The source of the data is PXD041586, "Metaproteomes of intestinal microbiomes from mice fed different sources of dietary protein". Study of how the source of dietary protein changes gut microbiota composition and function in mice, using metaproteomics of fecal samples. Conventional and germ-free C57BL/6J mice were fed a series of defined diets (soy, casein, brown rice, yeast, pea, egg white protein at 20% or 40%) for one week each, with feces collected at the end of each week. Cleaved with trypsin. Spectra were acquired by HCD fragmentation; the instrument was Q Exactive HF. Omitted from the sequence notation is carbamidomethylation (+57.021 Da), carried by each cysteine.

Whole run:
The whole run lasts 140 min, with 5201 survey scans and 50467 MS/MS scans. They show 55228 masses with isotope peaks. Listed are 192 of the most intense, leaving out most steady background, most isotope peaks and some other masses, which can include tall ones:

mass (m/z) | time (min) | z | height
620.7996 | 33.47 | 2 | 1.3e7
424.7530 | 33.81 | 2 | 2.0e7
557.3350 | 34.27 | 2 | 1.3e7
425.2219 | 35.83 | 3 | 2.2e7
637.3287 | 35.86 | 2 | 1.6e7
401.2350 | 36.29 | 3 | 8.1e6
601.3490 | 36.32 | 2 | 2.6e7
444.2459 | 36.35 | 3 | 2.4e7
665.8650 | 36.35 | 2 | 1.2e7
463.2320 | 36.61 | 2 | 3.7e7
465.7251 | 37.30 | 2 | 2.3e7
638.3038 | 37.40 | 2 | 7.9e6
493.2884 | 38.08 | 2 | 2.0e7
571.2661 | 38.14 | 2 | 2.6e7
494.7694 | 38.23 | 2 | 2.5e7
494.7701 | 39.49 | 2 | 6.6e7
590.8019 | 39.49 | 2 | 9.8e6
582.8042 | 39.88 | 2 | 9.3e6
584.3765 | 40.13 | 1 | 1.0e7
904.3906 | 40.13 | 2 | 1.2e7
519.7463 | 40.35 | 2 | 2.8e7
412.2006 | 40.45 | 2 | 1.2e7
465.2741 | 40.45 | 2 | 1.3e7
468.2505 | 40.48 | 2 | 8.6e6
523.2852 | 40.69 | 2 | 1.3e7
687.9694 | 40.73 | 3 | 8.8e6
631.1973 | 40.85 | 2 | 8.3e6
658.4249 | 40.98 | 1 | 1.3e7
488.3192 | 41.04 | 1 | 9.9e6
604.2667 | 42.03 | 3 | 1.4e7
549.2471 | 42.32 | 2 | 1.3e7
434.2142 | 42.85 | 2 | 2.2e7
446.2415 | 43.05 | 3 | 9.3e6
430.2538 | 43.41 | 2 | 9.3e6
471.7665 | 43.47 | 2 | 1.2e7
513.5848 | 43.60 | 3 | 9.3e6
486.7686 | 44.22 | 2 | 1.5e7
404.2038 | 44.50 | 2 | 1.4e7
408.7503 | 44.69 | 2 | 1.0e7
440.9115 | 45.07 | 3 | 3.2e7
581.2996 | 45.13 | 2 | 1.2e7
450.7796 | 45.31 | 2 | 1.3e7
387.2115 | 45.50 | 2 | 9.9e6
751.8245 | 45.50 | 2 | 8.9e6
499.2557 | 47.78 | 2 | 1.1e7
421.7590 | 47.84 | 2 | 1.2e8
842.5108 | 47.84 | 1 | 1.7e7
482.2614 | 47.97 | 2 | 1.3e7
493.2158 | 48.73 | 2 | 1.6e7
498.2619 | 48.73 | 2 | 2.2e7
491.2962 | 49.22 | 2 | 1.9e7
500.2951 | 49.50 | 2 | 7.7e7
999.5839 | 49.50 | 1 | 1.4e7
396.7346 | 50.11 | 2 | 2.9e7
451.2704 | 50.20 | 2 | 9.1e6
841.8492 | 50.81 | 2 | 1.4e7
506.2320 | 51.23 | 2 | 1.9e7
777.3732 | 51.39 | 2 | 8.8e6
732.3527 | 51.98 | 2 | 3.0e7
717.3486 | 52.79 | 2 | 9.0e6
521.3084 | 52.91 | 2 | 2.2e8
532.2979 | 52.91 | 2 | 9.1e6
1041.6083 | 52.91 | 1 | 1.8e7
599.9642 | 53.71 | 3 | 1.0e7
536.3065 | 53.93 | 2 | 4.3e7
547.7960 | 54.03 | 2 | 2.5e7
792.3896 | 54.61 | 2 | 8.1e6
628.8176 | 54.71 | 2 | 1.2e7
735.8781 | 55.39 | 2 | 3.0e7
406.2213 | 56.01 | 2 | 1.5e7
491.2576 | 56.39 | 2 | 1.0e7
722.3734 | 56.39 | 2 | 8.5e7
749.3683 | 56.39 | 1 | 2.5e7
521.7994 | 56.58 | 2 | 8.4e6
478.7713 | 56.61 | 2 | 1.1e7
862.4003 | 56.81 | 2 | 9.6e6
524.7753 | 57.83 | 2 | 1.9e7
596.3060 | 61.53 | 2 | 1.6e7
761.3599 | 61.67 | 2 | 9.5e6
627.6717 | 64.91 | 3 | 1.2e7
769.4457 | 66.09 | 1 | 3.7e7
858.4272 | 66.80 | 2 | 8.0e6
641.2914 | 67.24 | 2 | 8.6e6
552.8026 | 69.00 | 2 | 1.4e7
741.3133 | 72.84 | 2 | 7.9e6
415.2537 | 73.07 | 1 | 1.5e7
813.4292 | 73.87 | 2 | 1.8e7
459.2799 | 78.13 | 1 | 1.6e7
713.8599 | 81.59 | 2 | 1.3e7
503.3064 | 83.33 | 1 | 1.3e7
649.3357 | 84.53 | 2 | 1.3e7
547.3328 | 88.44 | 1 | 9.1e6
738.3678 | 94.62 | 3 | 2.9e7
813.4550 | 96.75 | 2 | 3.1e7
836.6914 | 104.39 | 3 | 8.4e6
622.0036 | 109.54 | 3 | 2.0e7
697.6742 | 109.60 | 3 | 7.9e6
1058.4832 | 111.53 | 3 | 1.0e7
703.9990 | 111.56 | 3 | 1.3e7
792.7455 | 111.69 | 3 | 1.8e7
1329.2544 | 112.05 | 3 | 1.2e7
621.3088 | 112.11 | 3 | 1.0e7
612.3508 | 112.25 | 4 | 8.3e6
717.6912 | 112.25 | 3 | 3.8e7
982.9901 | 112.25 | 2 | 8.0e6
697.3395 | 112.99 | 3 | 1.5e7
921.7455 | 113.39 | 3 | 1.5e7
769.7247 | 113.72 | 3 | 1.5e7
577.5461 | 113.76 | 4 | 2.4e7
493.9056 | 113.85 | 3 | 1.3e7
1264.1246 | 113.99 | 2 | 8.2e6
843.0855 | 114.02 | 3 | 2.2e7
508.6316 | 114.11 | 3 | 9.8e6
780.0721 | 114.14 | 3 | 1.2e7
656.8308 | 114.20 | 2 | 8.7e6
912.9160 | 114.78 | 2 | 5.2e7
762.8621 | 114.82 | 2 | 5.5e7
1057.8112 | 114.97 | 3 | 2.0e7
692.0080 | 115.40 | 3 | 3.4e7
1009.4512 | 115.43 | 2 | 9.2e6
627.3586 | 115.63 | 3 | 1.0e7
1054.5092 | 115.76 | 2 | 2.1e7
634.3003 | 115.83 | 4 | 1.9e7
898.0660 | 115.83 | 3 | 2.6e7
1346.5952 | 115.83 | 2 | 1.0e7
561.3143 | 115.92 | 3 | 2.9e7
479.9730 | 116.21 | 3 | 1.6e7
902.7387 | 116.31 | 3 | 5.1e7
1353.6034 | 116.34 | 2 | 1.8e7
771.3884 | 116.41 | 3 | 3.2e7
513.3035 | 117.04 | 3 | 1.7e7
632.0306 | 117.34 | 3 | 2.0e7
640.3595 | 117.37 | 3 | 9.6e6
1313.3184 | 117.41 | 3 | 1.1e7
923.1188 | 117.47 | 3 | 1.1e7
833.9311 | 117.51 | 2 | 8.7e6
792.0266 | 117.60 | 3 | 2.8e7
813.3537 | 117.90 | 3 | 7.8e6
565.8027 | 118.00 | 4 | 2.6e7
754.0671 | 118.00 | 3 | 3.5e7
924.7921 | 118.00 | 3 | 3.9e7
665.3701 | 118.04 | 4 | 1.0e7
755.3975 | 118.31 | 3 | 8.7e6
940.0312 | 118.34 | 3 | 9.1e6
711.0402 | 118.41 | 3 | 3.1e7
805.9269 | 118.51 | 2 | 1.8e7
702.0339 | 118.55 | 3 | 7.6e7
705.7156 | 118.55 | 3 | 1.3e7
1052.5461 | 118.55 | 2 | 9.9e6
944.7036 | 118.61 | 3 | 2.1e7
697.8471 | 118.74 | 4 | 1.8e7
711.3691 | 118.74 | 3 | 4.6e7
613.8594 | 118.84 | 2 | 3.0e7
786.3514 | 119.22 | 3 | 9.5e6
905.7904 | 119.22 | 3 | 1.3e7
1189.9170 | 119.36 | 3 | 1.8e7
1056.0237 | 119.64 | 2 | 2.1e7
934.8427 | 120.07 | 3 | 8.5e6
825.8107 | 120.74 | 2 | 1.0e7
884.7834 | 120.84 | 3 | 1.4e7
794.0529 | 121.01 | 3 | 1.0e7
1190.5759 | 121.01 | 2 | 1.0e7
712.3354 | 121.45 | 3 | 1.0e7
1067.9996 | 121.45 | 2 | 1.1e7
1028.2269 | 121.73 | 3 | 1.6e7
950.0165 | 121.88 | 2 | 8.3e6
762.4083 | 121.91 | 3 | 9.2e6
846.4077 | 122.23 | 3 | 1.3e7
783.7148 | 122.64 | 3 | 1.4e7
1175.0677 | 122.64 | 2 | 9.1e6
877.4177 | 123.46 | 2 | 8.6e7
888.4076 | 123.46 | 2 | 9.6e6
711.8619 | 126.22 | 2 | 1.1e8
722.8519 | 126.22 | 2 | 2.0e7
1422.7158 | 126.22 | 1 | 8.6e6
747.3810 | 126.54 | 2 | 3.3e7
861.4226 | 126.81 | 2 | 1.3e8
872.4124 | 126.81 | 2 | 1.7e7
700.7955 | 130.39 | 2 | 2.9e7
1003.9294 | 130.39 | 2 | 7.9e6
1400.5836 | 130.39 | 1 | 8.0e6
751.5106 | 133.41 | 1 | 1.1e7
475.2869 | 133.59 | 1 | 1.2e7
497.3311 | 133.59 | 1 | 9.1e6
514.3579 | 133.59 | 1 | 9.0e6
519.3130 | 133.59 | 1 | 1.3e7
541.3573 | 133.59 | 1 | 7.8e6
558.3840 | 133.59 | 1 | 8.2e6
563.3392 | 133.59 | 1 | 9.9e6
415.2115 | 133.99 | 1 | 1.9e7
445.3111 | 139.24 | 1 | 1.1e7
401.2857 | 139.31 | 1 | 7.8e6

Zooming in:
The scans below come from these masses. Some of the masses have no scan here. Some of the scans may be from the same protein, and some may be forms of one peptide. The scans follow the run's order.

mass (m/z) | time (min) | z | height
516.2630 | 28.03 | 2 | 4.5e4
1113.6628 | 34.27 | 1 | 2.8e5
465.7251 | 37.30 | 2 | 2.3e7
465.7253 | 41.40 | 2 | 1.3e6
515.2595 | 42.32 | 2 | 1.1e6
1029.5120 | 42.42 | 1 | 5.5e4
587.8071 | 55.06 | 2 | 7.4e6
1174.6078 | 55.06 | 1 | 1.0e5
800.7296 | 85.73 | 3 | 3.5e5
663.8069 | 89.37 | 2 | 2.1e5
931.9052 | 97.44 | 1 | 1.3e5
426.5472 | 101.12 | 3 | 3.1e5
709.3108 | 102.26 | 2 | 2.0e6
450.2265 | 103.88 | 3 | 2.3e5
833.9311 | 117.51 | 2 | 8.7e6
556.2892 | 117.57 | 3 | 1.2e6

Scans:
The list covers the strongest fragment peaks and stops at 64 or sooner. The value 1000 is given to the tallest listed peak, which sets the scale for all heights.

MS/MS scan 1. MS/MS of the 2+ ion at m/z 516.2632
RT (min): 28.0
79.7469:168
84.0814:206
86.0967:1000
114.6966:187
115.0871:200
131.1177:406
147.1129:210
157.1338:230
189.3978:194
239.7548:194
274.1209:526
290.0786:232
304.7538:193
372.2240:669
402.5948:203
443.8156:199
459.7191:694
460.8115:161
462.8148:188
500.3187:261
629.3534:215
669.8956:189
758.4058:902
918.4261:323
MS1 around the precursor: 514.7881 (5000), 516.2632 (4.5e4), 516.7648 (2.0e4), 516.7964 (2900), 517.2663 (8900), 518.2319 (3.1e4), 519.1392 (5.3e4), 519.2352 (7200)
Ions assigned:
147.1129: y1 +K
372.2240: y3 +PQ
500.3187: y4 +K
629.3534: y5 +E
758.4058: y6 +E
918.4261: y7 +C
459.7191: y7²⁺
274.1209: b2 +LC
290.0786: int(CE)
84.0814: Imm-K-NH3
86.0967: Imm-L/I
Peptide: LCEEKPQK
Confidence: 0.99

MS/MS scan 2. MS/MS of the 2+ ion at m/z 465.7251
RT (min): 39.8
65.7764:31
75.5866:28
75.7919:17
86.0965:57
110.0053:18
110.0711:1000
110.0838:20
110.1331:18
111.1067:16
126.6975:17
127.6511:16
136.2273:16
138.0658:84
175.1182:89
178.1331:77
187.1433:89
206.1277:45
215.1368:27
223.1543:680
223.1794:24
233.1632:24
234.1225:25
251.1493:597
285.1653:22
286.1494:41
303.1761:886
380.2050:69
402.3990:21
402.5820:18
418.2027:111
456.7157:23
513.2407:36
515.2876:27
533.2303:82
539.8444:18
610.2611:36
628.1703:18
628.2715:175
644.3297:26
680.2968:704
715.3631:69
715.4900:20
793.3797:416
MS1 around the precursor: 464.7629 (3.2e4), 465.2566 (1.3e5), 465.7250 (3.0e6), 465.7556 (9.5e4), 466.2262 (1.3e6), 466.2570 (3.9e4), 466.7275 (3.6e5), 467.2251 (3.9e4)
Ions assigned:
175.1182: y1 +R
303.1761: y2 +Q
418.2027: y3 +D
533.2303: y4 +D
680.2968: y5 +F
793.3797: y6 +L
251.1493: b2 +HL
513.2407: b4 +FD
628.2715: b5 +D
285.1653: y2-H2O
286.1494: y2-NH3
380.2050: b3-H2O
610.2611: b5-H2O
223.1543: a2
456.7157: precursor-H2O²⁺
86.0965: Imm-L/I
110.0711: Imm-H
Peptide: HLFDDQR
Confidence: 0.99

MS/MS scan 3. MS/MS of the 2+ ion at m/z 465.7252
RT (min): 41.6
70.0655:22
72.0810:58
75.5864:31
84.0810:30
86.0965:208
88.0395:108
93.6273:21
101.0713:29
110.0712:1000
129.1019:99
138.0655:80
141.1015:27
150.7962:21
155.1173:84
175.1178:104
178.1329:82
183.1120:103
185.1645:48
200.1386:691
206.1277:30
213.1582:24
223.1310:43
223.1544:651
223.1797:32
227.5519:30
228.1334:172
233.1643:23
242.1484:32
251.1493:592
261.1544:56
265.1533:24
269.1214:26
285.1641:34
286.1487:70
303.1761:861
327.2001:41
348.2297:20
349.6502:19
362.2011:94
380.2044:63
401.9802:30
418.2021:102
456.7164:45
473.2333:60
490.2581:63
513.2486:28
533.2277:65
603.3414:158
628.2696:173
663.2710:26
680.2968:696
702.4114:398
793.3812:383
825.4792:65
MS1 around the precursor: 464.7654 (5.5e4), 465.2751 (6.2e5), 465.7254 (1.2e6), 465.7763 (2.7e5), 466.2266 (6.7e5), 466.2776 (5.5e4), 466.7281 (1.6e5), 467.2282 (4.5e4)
The same precursor as scan 2, but 2 min later. Recurring here: that scan's b4, b5, y1, y2, y3, y4, y5 and y6.
Ions assigned:
175.1178: y1 +R
303.1761: y2 +Q
418.2021: y3 +D
533.2277: y4 +D
680.2968: y5 +F
793.3812: y6 +L
251.1493: b2 +HL
513.2486: b4 +FD
628.2696: b5 +D
285.1641: y2-H2O
286.1487: y2-NH3
663.2710: y5-NH3
380.2044: b3-H2O
223.1544: a2
456.7164: precursor-H2O²⁺
86.0965: Imm-L/I
88.0395: Imm-D
101.0713: Imm-Q
110.0712: Imm-H
Peptide: HLFDDQR
Confidence: 0.99

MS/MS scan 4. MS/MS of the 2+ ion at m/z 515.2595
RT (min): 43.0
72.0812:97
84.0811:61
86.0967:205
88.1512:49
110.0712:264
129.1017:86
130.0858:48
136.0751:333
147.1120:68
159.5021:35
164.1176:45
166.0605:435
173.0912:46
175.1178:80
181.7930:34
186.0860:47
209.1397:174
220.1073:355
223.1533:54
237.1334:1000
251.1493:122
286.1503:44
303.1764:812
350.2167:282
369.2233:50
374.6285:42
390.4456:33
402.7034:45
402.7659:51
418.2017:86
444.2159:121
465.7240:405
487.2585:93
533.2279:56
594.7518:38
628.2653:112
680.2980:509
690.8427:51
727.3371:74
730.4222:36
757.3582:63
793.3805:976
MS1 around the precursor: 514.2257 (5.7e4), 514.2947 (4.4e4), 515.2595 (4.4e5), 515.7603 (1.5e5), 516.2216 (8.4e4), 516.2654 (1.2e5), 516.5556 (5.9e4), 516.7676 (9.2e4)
Against scan 3, this peptide measures about 99.07 Da heavier. Shared peaks include scan 3's y1, y2, y3, y4, y5 and y6. Shifted by that mass: that scan's b2 to 350.2167 (b3 here), b5 to 727.3371 (b6 here).
Ions assigned:
175.1178: y1 +R
303.1764: y2 +Q
418.2017: y3 +D
533.2279: y4 +D
680.2980: y5 +F
793.3805: y6 +L
465.7240: y7²⁺ +H
237.1334: b2 +VH
350.2167: b3 +L
727.3371: b6 +FDD
286.1503: y2-NH3
209.1397: a2
223.1533: int(HL-CO)
251.1493: int(HL)
72.0812: Imm-V
86.0967: Imm-L/I
110.0712: Imm-H
Peptide: VHLFDDQR
Confidence: 0.99

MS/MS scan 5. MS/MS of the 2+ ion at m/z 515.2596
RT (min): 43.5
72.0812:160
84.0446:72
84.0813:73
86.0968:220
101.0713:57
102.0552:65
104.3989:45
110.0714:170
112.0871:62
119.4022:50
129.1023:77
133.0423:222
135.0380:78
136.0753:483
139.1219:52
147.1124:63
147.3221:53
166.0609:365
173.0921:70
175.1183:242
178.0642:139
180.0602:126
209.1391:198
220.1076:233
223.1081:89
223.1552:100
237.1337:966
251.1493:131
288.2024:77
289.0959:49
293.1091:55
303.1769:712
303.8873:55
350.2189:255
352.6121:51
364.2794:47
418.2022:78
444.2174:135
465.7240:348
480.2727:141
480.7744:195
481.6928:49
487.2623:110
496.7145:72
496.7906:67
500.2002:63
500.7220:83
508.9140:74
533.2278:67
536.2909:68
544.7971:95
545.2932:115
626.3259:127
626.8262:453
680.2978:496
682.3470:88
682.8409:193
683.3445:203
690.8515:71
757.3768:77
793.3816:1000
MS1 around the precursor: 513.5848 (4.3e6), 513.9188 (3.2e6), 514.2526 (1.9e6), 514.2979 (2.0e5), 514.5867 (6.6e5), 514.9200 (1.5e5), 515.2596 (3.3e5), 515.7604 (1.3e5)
The same precursor as scan 4 and at about the same time. Recurring here: scan 4's b3, y1, y2, y3, y4, y5, y6 and y7²⁺.
Ions assigned:
175.1183: y1 +R
303.1769: y2 +Q
418.2022: y3 +D
533.2278: y4 +D
680.2978: y5 +F
793.3816: y6 +L
465.7240: y7²⁺ +H
237.1337: b2 +VH
350.2189: b3 +L
209.1391: a2
223.1552: int(HL-CO)
251.1493: int(HL)
72.0812: Imm-V
84.0446: Imm-Q-NH3
86.0968: Imm-L/I
101.0713: Imm-Q
110.0714: Imm-H
112.0871: Imm-R-NH3
Peptide: VHLFDDQR
Confidence: 0.99

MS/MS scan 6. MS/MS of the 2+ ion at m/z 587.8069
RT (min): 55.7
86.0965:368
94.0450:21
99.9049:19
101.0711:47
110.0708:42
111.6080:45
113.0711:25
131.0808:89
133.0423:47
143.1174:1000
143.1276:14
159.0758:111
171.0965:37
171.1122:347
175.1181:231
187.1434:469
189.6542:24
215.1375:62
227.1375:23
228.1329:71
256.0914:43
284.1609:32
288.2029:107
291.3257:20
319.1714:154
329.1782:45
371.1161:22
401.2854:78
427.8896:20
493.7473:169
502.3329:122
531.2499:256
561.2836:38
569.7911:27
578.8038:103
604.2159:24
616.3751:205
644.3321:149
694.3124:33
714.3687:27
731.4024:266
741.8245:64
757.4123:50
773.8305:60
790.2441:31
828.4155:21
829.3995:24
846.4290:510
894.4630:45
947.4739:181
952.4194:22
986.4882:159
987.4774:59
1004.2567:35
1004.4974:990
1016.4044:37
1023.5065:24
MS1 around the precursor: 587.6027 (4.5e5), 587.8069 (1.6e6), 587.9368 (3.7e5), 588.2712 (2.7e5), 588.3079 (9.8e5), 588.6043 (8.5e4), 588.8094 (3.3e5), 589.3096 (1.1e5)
Ions assigned:
175.1181: y1 +R
288.2029: y2 +I
401.2854: y3 +L
502.3329: y4 +T
616.3751: y5 +N
731.4024: y6 +D
846.4290: y7 +D
947.4739: y8 +T
1004.4974: y9 +G
171.1122: b2 +GL
228.1329: b3 +G
329.1782: b4 +T
714.3687: y6-NH3
828.4155: y7-H2O
829.3995: y7-NH3
986.4882: y9-H2O
987.4774: y9-NH3
493.7473: y9-H2O²⁺
143.1174: a2
578.8038: precursor-H2O²⁺
131.0808: int(GT-CO)
159.0758: int(GT)
86.0965: Imm-L/I
Peptide: GLGTDDNTLIR
Confidence: 0.99
Another precursor seems to contribute: TLCM(+15.99)ESEHILPDGSR/3 at m/z 587.60, with b2 215.1375, y3 319.1714, y5 531.2499, y6 644.3321, y7 757.4123

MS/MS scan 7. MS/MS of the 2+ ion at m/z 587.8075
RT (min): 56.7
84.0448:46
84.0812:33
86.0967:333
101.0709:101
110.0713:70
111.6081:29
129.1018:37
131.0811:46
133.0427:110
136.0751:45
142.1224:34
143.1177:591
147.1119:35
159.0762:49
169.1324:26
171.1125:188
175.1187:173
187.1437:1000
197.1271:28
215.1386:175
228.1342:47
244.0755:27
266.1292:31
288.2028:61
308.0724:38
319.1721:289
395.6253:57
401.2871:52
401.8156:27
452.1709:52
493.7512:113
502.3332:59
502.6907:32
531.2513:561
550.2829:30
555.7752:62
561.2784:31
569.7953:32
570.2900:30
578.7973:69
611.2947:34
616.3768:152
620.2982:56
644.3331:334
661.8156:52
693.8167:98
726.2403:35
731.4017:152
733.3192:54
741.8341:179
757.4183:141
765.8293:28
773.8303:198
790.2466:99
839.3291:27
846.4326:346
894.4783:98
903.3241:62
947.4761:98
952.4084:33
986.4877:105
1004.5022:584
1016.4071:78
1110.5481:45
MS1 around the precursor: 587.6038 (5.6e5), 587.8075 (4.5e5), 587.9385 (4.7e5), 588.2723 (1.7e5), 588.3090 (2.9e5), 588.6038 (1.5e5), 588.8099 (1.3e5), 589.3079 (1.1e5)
Same precursor as scan 6. The peaks in common include that scan's y2, y3, y4, y5, y6, y7, y8 and y9.
Ions assigned:
175.1187: y1 +R
288.2028: y2 +I
401.2871: y3 +L
502.3332: y4 +T
616.3768: y5 +N
731.4017: y6 +D
846.4326: y7 +D
947.4761: y8 +T
1004.5022: y9 +G
171.1125: b2 +GL
228.1342: b3 +G
986.4877: y9-H2O
493.7512: y9-H2O²⁺
143.1177: a2
578.7973: precursor-H2O²⁺
86.0967: Imm-L/I
Peptide: GLGTDDNTLIR
Confidence: 0.99
Another precursor seems to contribute: TLCM(+15.99)ESEHILPDGSR/3 at m/z 587.60, with b2 215.1386, y3 319.1721, y5 531.2513, y6 644.3331, y7 757.4183, y8 894.4783, y10 1110.5481

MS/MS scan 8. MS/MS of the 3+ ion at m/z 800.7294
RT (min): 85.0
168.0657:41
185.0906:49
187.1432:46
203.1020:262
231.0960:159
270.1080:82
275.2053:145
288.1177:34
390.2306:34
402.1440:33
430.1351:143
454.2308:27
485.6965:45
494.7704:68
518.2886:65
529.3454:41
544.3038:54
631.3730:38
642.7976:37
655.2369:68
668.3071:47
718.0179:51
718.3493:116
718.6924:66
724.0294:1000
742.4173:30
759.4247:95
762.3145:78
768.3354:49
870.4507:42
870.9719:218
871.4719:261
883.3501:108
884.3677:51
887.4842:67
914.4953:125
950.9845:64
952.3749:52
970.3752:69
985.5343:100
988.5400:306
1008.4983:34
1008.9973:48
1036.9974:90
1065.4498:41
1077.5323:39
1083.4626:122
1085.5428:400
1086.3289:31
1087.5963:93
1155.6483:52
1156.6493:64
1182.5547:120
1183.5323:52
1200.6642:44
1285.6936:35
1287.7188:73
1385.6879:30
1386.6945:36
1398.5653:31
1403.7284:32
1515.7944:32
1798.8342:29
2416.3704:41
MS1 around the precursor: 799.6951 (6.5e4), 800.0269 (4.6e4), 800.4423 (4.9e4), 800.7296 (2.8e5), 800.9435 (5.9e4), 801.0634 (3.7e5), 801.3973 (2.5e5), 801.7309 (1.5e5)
Ions assigned: no ion series assigned
Peptide: no reliable match

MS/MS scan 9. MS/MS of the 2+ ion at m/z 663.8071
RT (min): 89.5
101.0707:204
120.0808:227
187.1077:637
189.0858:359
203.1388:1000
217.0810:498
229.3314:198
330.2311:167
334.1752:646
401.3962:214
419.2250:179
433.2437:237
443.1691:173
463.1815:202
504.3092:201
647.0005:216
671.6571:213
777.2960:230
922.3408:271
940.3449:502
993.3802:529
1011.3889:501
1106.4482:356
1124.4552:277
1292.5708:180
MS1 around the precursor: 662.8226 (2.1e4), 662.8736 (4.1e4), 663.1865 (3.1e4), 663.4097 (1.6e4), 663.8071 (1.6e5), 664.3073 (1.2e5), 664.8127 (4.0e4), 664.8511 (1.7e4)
Ions assigned:
203.1388: y2 +LA
217.0810: b2 +SE
940.3449: b9
1011.3889: b10 +A
1124.4552: b11 +L
922.3408: b9-H2O
993.3802: b10-H2O
1106.4482: b11-H2O
189.0858: a2
463.1815: int(FEDA)
120.0808: Imm-F
Peptide: SETSGSFEDALLA
Confidence: 0.85

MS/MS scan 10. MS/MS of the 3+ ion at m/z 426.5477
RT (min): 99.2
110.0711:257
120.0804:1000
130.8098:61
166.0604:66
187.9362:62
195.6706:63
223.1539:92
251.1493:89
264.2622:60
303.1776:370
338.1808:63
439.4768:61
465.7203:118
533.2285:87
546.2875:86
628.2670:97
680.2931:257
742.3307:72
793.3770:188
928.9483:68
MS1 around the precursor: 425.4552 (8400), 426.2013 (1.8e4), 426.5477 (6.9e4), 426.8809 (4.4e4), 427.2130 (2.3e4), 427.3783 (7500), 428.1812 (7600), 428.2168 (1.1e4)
Compared with scan 5, this peptide measures about 248.12 Da heavier. Recurring here: that scan's y2, y4, y5, y6 and y7²⁺.
Ions assigned:
303.1776: y2 +QR
533.2285: y4 +DD
680.2931: y5 +F
793.3770: y6 +L
465.7203: y7²⁺ +H
223.1539: int(HL-CO)
251.1493: int(HL)
338.1808: int(TVH)
110.0711: Imm-H
120.0804: Imm-F
Peptide: FTVHLFDDQR
Confidence: 0.99

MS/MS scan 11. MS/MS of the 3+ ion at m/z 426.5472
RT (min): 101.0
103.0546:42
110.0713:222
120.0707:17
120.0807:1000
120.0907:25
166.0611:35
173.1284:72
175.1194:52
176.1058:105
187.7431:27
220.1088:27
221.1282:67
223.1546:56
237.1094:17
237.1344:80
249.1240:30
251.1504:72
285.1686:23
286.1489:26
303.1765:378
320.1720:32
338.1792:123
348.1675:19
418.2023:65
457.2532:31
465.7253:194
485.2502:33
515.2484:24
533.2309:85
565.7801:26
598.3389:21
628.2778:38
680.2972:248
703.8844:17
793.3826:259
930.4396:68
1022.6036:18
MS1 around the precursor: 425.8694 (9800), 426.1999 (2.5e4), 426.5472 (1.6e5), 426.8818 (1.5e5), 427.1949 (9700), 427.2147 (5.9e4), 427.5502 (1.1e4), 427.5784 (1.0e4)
The same precursor as scan 10, but 2 min later. Shared peaks include scan 10's y2, y4, y5, y6 and y7²⁺.
Ions assigned:
175.1194: y1 +R
303.1765: y2 +Q
418.2023: y3 +D
533.2309: y4 +D
680.2972: y5 +F
793.3826: y6 +L
930.4396: y7 +H
465.7253: y7²⁺
565.7801: y9²⁺ +TV
249.1240: b2 +FT
485.2502: b4 +VH
598.3389: b5 +L
285.1686: y2-H2O
286.1489: y2-NH3
221.1282: a2
457.2532: a4
223.1546: int(HL-CO)
237.1344: int(VH)
251.1504: int(HL)
320.1720: int(TVH-H2O)
338.1792: int(TVH)
110.0713: Imm-H
120.0807: Imm-F
Peptide: FTVHLFDDQR
Confidence: 0.99

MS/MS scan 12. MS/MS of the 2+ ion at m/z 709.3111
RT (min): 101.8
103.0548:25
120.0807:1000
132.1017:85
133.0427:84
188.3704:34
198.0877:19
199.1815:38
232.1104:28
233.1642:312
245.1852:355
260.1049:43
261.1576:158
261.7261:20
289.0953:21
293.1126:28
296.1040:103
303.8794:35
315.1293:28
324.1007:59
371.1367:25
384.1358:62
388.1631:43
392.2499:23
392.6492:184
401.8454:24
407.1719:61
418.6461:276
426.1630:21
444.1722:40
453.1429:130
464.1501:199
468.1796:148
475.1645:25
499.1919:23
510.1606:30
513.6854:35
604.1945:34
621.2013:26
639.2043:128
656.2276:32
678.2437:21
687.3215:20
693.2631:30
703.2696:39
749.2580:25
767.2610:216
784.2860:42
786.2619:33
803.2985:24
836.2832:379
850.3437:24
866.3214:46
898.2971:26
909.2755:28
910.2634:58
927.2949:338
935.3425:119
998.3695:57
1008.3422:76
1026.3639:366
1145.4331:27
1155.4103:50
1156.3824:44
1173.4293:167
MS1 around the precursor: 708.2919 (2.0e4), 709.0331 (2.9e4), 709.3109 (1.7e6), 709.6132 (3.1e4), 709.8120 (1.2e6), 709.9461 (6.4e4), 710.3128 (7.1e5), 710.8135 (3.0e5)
Ions assigned:
132.1017: y1 +I
245.1852: y2 +I
392.2499: y3 +F
324.1007: b2 +CY
453.1429: b3 +E
510.1606: b4 +G
639.2043: b5 +E
767.2610: b6 +Q
927.2949: b7 +C
1026.3639: b8 +V
1173.4293: b9 +F
621.2013: b5-H2O
749.2580: b6-H2O
909.2755: b7-H2O
910.2634: b7-NH3
1008.3422: b8-H2O
1155.4103: b9-H2O
133.0427: a1
296.1040: a2
998.3695: a8
1145.4331: a9
232.1104: int(CV-CO)
233.1642: int(FI-CO)
260.1049: int(CV)
261.1576: int(FI)
289.0953: int(QC)
293.1126: int(YE)
315.1293: int(GEQ)
388.1631: int(QCV)
407.1719: int(CVF)
444.1722: int(EGEQ)
120.0807: Imm-F
Peptide: CYEGEQCVFII
Confidence: 0.99

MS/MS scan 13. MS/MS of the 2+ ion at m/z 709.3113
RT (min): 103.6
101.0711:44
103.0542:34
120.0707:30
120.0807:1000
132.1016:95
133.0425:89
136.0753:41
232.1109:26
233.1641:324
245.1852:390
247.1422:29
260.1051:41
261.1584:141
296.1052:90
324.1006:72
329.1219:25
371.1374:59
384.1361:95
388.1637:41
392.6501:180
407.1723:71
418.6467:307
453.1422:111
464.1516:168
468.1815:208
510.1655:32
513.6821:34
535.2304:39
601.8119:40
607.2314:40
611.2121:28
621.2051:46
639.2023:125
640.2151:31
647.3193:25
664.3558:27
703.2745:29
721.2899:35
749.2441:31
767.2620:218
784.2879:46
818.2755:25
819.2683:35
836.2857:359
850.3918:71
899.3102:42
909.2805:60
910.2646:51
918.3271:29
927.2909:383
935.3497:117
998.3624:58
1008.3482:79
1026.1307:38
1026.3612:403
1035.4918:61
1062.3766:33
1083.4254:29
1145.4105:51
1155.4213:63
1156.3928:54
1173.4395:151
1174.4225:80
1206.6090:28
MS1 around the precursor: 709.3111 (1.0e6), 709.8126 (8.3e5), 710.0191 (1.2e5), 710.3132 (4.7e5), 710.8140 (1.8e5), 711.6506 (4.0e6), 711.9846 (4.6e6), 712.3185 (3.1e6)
The same precursor as scan 12, but 2 min later. Recurring here: that scan's b4, b5, b6, b7, b8, b9, y1 and y2.
Ions assigned:
132.1016: y1 +I
245.1852: y2 +I
324.1006: b2 +CY
453.1422: b3 +E
510.1655: b4 +G
639.2023: b5 +E
767.2620: b6 +Q
927.2909: b7 +C
1026.3612: b8 +V
1173.4395: b9 +F
749.2441: b6-H2O
909.2805: b7-H2O
910.2646: b7-NH3
1008.3482: b8-H2O
1155.4213: b9-H2O
1156.3928: b9-NH3
133.0425: a1
296.1052: a2
611.2121: a5
998.3624: a8
232.1109: int(CV-CO)
233.1641: int(FI-CO)
247.1422: int(VF)
260.1051: int(CV)
261.1584: int(FI)
388.1637: int(QCV)
407.1723: int(CVF)
535.2304: int(QCVF)
101.0711: Imm-Q
120.0807: Imm-F
136.0753: Imm-Y
Peptide: CYEGEQCVFII
Confidence: 0.99

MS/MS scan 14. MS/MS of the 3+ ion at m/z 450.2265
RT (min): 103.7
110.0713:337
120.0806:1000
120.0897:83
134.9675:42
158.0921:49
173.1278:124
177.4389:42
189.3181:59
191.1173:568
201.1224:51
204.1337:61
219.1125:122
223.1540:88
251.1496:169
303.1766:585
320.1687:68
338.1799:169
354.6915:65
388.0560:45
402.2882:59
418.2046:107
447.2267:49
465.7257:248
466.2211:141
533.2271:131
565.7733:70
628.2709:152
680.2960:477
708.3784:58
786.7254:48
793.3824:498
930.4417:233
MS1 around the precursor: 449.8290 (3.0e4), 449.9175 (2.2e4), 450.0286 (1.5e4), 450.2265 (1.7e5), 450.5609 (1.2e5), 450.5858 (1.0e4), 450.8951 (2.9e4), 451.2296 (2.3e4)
Against scan 10, the neutral mass is about 71.04 Da heavier. Recurring here: that scan's y2, y4, y5, y6 and y7²⁺.
Ions assigned:
303.1766: y2 +QR
418.2046: y3 +D
533.2271: y4 +D
680.2960: y5 +F
793.3824: y6 +L
930.4417: y7 +H
465.7257: y7²⁺
565.7733: y9²⁺ +TV
219.1125: b2 +AF
158.0921: y1-NH3
191.1173: a2
173.1278: int(TV-CO)
201.1224: int(TV)
223.1540: int(HL-CO)
251.1496: int(HL)
320.1687: int(TVH-H2O)
338.1799: int(TVH)
110.0713: Imm-H
120.0806: Imm-F
Peptide: AFTVHLFDDQR
Confidence: 0.99

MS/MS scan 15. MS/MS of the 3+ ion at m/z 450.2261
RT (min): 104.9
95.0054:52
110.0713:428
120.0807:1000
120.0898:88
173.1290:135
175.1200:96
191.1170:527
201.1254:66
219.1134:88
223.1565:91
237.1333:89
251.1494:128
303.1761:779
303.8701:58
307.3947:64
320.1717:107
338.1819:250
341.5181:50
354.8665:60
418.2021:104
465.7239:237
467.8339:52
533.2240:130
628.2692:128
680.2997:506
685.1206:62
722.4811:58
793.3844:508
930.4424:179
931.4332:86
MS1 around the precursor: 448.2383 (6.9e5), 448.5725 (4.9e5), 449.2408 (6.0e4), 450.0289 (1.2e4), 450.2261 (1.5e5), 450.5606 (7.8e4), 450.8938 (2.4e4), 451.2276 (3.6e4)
Same precursor as scan 14. Shared peaks include that scan's b2, y2, y3, y4, y5, y6, y7 and y7²⁺.
Ions assigned:
175.1200: y1 +R
303.1761: y2 +Q
418.2021: y3 +D
533.2240: y4 +D
680.2997: y5 +F
793.3844: y6 +L
930.4424: y7 +H
465.7239: y7²⁺
219.1134: b2 +AF
191.1170: a2
173.1290: int(TV-CO)
201.1254: int(TV)
223.1565: int(HL-CO)
237.1333: int(VH)
251.1494: int(HL)
320.1717: int(TVH-H2O)
338.1819: int(TVH)
110.0713: Imm-H
120.0807: Imm-F
Peptide: AFTVHLFDDQR
Confidence: 0.99

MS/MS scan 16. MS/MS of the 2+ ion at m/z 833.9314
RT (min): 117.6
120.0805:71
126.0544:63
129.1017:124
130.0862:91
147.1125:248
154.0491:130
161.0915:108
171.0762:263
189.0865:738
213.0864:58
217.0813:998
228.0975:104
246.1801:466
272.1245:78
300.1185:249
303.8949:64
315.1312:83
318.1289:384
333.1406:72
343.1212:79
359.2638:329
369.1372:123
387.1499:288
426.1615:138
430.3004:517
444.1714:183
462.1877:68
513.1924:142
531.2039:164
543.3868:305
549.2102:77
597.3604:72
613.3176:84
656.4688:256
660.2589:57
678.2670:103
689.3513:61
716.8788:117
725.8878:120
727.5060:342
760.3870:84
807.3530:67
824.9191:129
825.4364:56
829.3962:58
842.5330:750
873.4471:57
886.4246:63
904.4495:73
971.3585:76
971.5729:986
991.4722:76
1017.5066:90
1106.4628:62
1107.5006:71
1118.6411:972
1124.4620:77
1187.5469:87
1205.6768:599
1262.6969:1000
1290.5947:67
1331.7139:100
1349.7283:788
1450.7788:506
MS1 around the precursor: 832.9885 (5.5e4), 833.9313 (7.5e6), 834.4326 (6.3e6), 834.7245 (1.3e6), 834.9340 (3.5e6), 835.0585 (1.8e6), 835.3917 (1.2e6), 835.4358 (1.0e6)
Against scan 9, this peptide measures about 340.25 Da heavier. Shared peaks include that scan's b2 and b11. Moved by the same mass: that scan's y2 to 543.3868 (y5 here).
Ions assigned:
147.1125: y1 +K
246.1801: y2 +V
359.2638: y3 +I
430.3004: y4 +A
543.3868: y5 +L
656.4688: y6 +L
727.5060: y7 +A
842.5330: y8 +D
971.5729: y9 +E
1118.6411: y10 +F
1205.6768: y11 +S
1262.6969: y12 +G
1349.7283: y13 +S
1450.7788: y14 +T
725.8878: y14²⁺
217.0813: b2 +SE
318.1289: b3 +T
462.1877: b5 +SG
549.2102: b6 +S
1124.4620: b11
129.1017: y1-H2O
130.0862: y1-NH3
1331.7139: y13-H2O
716.8788: y14-H2O²⁺
300.1185: b3-H2O
387.1499: b4-H2O
444.1714: b5-H2O
531.2039: b6-H2O
678.2670: b7-H2O
1106.4628: b11-H2O
1290.5947: b13-H2O
189.0865: a2
824.9191: precursor-H2O²⁺
333.1406: int(TSGS)
120.0805: Imm-F
Peptide: SETSGSFEDALLAIVK
Confidence: 0.99

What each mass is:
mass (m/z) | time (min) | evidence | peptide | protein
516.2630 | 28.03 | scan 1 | LCEEKPQK | Lypd8
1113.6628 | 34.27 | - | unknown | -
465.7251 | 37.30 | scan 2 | HLFDDQR | Lypd8
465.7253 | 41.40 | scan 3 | HLFDDQR | Lypd8
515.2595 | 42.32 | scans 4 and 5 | VHLFDDQR | Lypd8
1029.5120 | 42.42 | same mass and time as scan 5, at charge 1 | VHLFDDQR | Lypd8
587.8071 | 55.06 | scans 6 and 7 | GLGTDDNTLIR | Anxa4
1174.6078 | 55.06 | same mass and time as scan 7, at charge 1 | GLGTDDNTLIR | Anxa4
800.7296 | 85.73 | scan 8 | unknown | -
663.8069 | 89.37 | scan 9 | SETSGSFEDALLA | Anxa4
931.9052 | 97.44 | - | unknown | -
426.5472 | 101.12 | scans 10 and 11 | FTVHLFDDQR | Lypd8
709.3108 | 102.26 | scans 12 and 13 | CYEGEQCVFII | Lypd8
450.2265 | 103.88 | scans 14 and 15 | AFTVHLFDDQR | Lypd8
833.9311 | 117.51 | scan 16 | SETSGSFEDALLAIVK | Anxa4
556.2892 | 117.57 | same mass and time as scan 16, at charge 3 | SETSGSFEDALLAIVK | Anxa4

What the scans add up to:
- Scans 1, 2, 3, 4, 5, 10, 11, 12, 13, 14 and 15: 6 peptides of Ly6/PLAUR domain-containing protein 8 (Lypd8, Q9D7S0, Mus musculus). These scans cover residues 81-91 and 131-149 of its 255 residues.
- Scans 6, 7, 9 and 16: 3 peptides of Annexin A4 (Anxa4, P97429, Mus musculus). These scans cover residues 226-241 and 260-270 of its 319 residues.